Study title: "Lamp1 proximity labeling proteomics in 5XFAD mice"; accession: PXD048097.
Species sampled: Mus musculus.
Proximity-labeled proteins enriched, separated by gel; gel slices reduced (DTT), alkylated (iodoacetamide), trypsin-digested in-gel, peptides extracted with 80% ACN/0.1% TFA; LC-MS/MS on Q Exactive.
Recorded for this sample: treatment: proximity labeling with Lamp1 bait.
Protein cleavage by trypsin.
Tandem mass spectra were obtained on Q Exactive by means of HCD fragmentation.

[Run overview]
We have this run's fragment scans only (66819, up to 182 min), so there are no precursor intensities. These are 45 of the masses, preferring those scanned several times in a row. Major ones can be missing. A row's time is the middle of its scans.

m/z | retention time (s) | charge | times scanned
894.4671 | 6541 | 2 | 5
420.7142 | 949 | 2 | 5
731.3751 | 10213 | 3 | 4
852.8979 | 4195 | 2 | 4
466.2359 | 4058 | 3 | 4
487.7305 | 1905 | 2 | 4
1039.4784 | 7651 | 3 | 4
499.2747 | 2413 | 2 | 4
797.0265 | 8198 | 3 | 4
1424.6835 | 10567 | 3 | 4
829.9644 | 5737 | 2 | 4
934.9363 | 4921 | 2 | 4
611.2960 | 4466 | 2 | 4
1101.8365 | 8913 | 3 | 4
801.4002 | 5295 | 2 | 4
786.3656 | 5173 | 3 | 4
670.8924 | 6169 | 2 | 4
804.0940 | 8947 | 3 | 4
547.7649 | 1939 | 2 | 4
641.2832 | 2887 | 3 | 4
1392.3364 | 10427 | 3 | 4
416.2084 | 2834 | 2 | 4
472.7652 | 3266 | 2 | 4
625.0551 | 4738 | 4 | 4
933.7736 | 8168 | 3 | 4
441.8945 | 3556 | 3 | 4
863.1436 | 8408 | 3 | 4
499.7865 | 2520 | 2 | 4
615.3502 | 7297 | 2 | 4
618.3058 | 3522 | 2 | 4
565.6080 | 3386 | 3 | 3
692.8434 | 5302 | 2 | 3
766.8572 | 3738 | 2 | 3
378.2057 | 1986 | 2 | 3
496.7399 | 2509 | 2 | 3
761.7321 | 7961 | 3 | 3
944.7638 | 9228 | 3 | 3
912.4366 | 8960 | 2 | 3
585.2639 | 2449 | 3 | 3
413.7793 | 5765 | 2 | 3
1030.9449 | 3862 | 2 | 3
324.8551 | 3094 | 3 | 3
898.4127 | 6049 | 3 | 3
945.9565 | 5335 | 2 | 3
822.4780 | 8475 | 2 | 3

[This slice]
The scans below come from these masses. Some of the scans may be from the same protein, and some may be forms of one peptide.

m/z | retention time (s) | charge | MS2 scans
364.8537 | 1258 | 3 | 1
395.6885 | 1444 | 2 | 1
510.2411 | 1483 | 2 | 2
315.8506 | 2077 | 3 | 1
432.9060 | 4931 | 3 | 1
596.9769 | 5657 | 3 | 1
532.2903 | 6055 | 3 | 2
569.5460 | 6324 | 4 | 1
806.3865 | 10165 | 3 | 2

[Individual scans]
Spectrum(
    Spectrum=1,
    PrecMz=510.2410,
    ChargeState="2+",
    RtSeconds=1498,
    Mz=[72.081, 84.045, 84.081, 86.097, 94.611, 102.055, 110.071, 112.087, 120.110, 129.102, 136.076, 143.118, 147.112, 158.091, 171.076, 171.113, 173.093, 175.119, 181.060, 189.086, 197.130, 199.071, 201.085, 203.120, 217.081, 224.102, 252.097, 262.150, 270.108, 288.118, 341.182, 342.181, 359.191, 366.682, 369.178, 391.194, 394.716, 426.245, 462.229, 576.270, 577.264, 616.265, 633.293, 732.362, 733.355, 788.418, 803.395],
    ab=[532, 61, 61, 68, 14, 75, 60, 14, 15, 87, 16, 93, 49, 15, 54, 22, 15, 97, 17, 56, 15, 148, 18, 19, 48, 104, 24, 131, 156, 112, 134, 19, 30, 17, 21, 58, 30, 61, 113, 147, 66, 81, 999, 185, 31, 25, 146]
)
Peaks accounted for: 147.112 -> y(1), 732.362 -> y(6), 366.682 -> y(6) 2+, 803.395 -> y(7), 217.081 -> b(2), 288.118 -> b(3), 129.102 -> y(1)-H2O, 199.071 -> b(2)-H2O, 270.108 -> b(3)-H2O, 102.055 -> a(1), 189.086 -> a(2), 84.045 -> immonium E-H2O, 84.081 -> immonium K-NH3, 112.087 -> immonium R-NH3
Candidates, best first:
* ESARQDEGK, outside chance
* ESGLDTGGQR, outside chance
The evidence is split between these peptides.
Source protein: Neuromodulin (Gap43, P06837), if the peptide is right

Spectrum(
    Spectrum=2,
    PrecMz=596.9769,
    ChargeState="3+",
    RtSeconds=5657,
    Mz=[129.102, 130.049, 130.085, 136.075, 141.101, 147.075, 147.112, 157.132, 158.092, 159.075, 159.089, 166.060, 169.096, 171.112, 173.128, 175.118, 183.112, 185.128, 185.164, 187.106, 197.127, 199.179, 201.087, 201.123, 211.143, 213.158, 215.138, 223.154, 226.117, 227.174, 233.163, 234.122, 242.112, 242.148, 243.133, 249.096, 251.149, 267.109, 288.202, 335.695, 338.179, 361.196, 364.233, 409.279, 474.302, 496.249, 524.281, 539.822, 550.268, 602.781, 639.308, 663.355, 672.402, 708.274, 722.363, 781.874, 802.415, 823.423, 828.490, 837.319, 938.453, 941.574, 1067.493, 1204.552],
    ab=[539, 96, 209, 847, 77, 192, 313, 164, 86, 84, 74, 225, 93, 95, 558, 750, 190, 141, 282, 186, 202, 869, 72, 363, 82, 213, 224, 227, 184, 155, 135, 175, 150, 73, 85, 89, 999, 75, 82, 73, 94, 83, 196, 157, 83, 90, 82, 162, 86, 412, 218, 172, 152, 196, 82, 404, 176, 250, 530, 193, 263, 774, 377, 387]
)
Peaks accounted for: 175.118 -> y(1), 288.202 -> y(2), 474.302 -> y(4), 823.423 -> y(7), 938.453 -> y(8), 1067.493 -> y(9), 1204.552 -> y(10), 602.781 -> y(10) 2+, 781.874 -> y(14) 2+, 227.174 -> b(2), 158.092 -> y(1)-NH3, 199.179 -> a(2), 338.179 -> int TVH, 136.075 -> immonium Y
Candidates, best first:
* LISATVHEDGYEVSIR, secure
Source protein: Double zinc ribbon and ankyrin repeat-containing protein 1 (Dzank1, Q8C008)

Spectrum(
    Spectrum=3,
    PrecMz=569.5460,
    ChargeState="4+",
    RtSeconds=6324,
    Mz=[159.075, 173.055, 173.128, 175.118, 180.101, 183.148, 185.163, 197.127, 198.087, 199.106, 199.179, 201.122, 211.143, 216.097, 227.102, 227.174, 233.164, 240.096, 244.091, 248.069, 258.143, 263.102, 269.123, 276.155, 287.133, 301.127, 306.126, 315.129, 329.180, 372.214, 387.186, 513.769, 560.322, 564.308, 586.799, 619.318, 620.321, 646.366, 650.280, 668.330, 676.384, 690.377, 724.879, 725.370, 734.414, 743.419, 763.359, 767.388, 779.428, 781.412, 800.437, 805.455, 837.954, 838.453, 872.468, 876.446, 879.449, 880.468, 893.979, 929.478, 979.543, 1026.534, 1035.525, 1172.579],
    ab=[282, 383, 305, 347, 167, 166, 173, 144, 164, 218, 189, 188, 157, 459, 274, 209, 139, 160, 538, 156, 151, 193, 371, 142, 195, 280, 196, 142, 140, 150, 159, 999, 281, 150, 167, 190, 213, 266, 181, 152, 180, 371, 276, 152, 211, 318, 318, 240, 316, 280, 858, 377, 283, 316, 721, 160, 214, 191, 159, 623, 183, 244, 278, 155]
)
Peaks accounted for: 276.155 -> y(2), 872.468 -> y(7), 1035.525 -> y(8), 1172.579 -> y(9), 586.799 -> y(9) 2+, 668.330 -> y(10) 2+, 724.879 -> y(11) 2+, 781.412 -> y(12) 2+, 837.954 -> y(13) 2+, 173.055 -> b(2), 244.091 -> b(3), 315.129 -> b(4), 258.143 -> y(2)-H2O, 387.186 -> y(3)-H2O, 216.097 -> a(3), 287.133 -> a(4), 329.180 -> int SQL, 838.453 -> y(13) 2+ 13C
Candidates, best first:
* GDAAASQLILYHYPELKEEK, secure
Source protein: ATP synthase mitochondrial F1 complex assembly factor 1 (Atpaf1, Q811I0)
Further peaks fit a co-eluting peptide: LPEGPPNFLR (2+, m/z 570.31): 175.118 -> y(1), 211.143 -> b(2), 646.366 -> y(5), 743.419 -> y(6), 800.437 -> y(7), 929.478 -> y(8), 1026.534 -> y(9)

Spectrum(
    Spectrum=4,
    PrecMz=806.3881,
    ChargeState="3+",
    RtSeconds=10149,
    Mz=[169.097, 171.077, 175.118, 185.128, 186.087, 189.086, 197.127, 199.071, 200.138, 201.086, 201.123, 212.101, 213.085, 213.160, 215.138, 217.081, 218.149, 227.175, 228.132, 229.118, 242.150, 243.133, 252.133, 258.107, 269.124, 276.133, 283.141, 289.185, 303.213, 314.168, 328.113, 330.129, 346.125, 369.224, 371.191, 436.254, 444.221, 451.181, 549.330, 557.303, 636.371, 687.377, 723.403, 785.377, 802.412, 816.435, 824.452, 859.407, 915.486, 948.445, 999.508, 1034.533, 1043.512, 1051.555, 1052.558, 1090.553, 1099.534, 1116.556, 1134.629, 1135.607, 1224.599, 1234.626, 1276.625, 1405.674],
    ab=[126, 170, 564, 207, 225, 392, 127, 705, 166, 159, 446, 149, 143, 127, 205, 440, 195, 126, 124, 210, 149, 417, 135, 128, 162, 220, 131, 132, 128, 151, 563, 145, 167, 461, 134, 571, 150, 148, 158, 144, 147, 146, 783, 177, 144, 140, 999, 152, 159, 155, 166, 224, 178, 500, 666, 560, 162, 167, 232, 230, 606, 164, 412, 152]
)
Peaks accounted for: 218.149 -> y(2), 289.185 -> y(3), 436.254 -> y(4), 549.330 -> y(5), 636.371 -> y(6), 723.403 -> y(7), 824.452 -> y(8), 1052.558 -> y(10), 1224.599 -> y(12), 186.087 -> b(2), 200.138 -> y(2)-H2O, 201.123 -> y(2)-NH3, 1034.533 -> y(10)-H2O, 269.124 -> b(3)-H2O, 314.168 -> int ALE, 451.181 -> int TAYD
Candidates, best first:
* GQTAYDIALEMGDDLTSSLFAAK, probable
Source protein: Double zinc ribbon and ankyrin repeat-containing protein 1 (Dzank1, Q8C008)

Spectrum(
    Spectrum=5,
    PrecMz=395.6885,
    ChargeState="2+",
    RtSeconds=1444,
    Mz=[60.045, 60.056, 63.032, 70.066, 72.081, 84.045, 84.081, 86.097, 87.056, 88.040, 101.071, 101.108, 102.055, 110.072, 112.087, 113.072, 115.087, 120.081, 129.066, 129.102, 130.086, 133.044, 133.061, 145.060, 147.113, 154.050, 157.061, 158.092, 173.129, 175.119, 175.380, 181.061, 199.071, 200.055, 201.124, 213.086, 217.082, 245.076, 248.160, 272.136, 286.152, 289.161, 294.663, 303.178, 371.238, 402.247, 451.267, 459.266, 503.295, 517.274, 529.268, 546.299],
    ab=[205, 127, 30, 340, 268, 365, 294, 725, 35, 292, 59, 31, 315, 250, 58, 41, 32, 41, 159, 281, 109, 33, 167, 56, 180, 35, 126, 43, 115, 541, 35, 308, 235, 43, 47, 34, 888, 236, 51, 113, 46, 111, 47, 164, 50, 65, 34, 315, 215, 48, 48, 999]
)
Peaks accounted for: 175.119 -> y(1), 289.161 -> y(2), 402.247 -> y(3), 459.266 -> y(4), 546.299 -> y(5), 245.076 -> b(2), 158.092 -> y(1)-NH3, 272.136 -> y(2)-NH3, 529.268 -> y(5)-NH3, 88.040 -> a(1), 217.082 -> a(2), 145.060 -> int SG, 60.045 -> immonium S, 84.045 -> immonium E-H2O, 86.097 -> immonium L/I, 87.056 -> immonium N, 102.055 -> immonium E, 112.087 -> immonium R-NH3
Candidates, best first:
* DESGLNR, probable
Source protein: Septin-5 (Septin5, Q9Z2Q6) (or a close relative)

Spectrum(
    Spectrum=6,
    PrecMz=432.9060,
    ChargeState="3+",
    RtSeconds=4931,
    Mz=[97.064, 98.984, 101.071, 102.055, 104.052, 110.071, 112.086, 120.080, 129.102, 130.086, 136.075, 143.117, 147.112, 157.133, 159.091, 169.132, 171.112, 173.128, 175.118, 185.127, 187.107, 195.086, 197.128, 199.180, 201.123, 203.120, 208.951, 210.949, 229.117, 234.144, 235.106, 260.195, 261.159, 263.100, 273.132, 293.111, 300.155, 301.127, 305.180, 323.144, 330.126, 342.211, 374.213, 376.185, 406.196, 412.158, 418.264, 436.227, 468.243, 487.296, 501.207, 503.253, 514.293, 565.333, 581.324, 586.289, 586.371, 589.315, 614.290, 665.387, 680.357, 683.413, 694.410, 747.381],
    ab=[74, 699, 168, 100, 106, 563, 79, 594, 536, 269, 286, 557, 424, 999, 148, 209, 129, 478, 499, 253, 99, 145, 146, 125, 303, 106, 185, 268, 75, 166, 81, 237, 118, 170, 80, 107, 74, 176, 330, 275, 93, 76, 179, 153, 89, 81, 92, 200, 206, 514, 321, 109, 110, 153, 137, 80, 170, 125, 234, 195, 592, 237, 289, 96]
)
Peaks accounted for: 175.118 -> y(1), 374.213 -> y(3), 487.296 -> y(4), 683.413 -> y(6), 342.211 -> y(6) 2+, 301.127 -> b(2), 501.207 -> b(4), 614.290 -> b(5), 412.158 -> b(3)-H2O, 273.132 -> a(2), 101.071 -> immonium Q, 102.055 -> immonium E, 110.071 -> immonium H, 112.086 -> immonium R-NH3, 136.075 -> immonium Y
Candidates, best first:
* HYEAIPVLAQR, secure
Source protein: Double zinc ribbon and ankyrin repeat-containing protein 1 (Dzank1, Q8C008)

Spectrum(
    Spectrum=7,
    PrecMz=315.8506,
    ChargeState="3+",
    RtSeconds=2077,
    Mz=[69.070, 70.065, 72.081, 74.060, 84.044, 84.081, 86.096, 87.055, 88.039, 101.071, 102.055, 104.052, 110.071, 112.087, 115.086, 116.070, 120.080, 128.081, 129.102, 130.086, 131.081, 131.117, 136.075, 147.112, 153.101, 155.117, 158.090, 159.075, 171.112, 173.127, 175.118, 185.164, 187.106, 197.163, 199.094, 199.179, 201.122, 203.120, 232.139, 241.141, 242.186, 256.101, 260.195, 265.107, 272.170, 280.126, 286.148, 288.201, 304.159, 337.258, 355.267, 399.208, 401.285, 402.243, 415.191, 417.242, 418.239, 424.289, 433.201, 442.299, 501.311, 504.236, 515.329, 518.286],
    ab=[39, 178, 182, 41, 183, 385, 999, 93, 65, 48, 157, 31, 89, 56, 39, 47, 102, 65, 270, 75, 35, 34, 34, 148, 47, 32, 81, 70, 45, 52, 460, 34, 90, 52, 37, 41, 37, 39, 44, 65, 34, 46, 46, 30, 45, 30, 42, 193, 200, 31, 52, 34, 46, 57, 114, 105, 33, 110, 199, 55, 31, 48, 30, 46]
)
Peaks accounted for: 175.118 -> y(1), 304.159 -> y(2), 433.201 -> y(3), 504.236 -> y(4), 242.186 -> b(2), 355.267 -> b(3), 442.299 -> b(4), 158.090 -> y(1)-NH3, 286.148 -> y(2)-H2O, 415.191 -> y(3)-H2O, 337.258 -> b(3)-H2O, 424.289 -> b(4)-H2O, 84.044 -> immonium E-H2O, 84.081 -> immonium K-NH3, 86.096 -> immonium L/I, 102.055 -> immonium E, 112.087 -> immonium R-NH3
Candidates, best first:
* KLLSAEER, secure
Source protein: Septin-5 (Septin5, Q9Z2Q6)

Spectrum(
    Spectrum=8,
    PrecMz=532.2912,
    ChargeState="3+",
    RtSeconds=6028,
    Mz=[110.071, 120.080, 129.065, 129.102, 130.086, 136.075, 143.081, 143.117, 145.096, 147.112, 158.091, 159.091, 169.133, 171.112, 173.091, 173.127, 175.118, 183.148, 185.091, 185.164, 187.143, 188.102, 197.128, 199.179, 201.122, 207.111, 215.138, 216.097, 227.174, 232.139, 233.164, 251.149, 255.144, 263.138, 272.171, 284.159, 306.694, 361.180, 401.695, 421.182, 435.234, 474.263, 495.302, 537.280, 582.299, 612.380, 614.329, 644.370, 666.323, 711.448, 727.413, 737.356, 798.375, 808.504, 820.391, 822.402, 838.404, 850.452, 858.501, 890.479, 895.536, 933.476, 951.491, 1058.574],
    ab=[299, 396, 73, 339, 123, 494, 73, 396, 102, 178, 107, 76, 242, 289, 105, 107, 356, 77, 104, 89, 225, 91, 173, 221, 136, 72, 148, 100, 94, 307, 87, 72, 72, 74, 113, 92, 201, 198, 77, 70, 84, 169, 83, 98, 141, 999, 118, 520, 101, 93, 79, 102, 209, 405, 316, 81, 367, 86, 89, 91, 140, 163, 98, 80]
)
Peaks accounted for: 175.118 -> y(1), 232.139 -> y(2), 361.180 -> y(3), 474.263 -> y(4), 644.370 -> y(6), 858.501 -> y(8), 1058.574 -> y(10), 216.097 -> b(2), 537.280 -> b(5), 666.323 -> b(6), 737.356 -> b(7), 838.404 -> b(8), 951.491 -> b(9), 158.091 -> y(1)-NH3, 820.391 -> b(8)-H2O, 933.476 -> b(9)-H2O, 188.102 -> a(2), 110.071 -> immonium H
Candidates, best first:
* NTALHEATLLGLEGR, secure
Source protein: Double zinc ribbon and ankyrin repeat-containing protein 1 (Dzank1, Q8C008)

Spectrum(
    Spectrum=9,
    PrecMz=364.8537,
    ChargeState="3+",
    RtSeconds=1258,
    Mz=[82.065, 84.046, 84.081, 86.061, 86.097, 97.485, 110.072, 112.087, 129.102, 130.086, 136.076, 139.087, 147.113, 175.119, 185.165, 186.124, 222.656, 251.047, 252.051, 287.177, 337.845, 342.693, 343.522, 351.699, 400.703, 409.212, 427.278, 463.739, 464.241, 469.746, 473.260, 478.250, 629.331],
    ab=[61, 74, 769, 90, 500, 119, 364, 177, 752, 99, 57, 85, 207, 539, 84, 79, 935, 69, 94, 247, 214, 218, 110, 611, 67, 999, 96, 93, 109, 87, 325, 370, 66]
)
Peaks accounted for: 175.119 -> y(1), 222.656 -> y(3) 2+, 287.177 -> y(4) 2+, 351.699 -> y(5) 2+, 409.212 -> y(6) 2+, 473.260 -> y(7) 2+, 427.278 -> y(3)-NH3, 342.693 -> y(5)-H2O 2+, 400.703 -> y(6)-NH3 2+, 343.522 -> precursor-CH4SO 3+, 84.046 -> immonium E-H2O, 84.081 -> immonium K-NH3, 86.097 -> immonium L/I, 112.087 -> immonium R-NH3
Candidates, best first:
* M[+15.9949]KDEELRR, secure
Source protein: Septin-5 (Septin5, Q9Z2Q6)

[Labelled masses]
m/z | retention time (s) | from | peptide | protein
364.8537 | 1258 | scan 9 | M[+15.9949]KDEELRR | Septin5
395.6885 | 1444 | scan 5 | DESGLNR | Septin5 (or a close relative)
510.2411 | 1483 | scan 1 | ESARQDEGK (only a guess) | Gap43, if the peptide is right
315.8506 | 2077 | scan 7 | KLLSAEER | Septin5
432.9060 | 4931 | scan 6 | HYEAIPVLAQR | Dzank1
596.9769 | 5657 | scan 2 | LISATVHEDGYEVSIR | Dzank1
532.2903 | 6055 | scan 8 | NTALHEATLLGLEGR | Dzank1
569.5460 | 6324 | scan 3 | GDAAASQLILYHYPELKEEK | Atpaf1
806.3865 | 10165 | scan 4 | GQTAYDIALEMGDDLTSSLFAAK | Dzank1

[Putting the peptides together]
- Scans 2, 4, 6 and 8: 4 peptides of Double zinc ribbon and ankyrin repeat-containing protein 1 (Dzank1, Q8C008). These scans cover residues 539-554, 679-689, 702-716 and 736-758 of its 778 residues.
- Scans 5, 7 and 9: 3 peptides of Septin-5 (Septin5, Q9Z2Q6). These scans cover residues 74-81, 139-145 and 347-354 of its 369 residues. 1 of the peptides could also come from a close relative.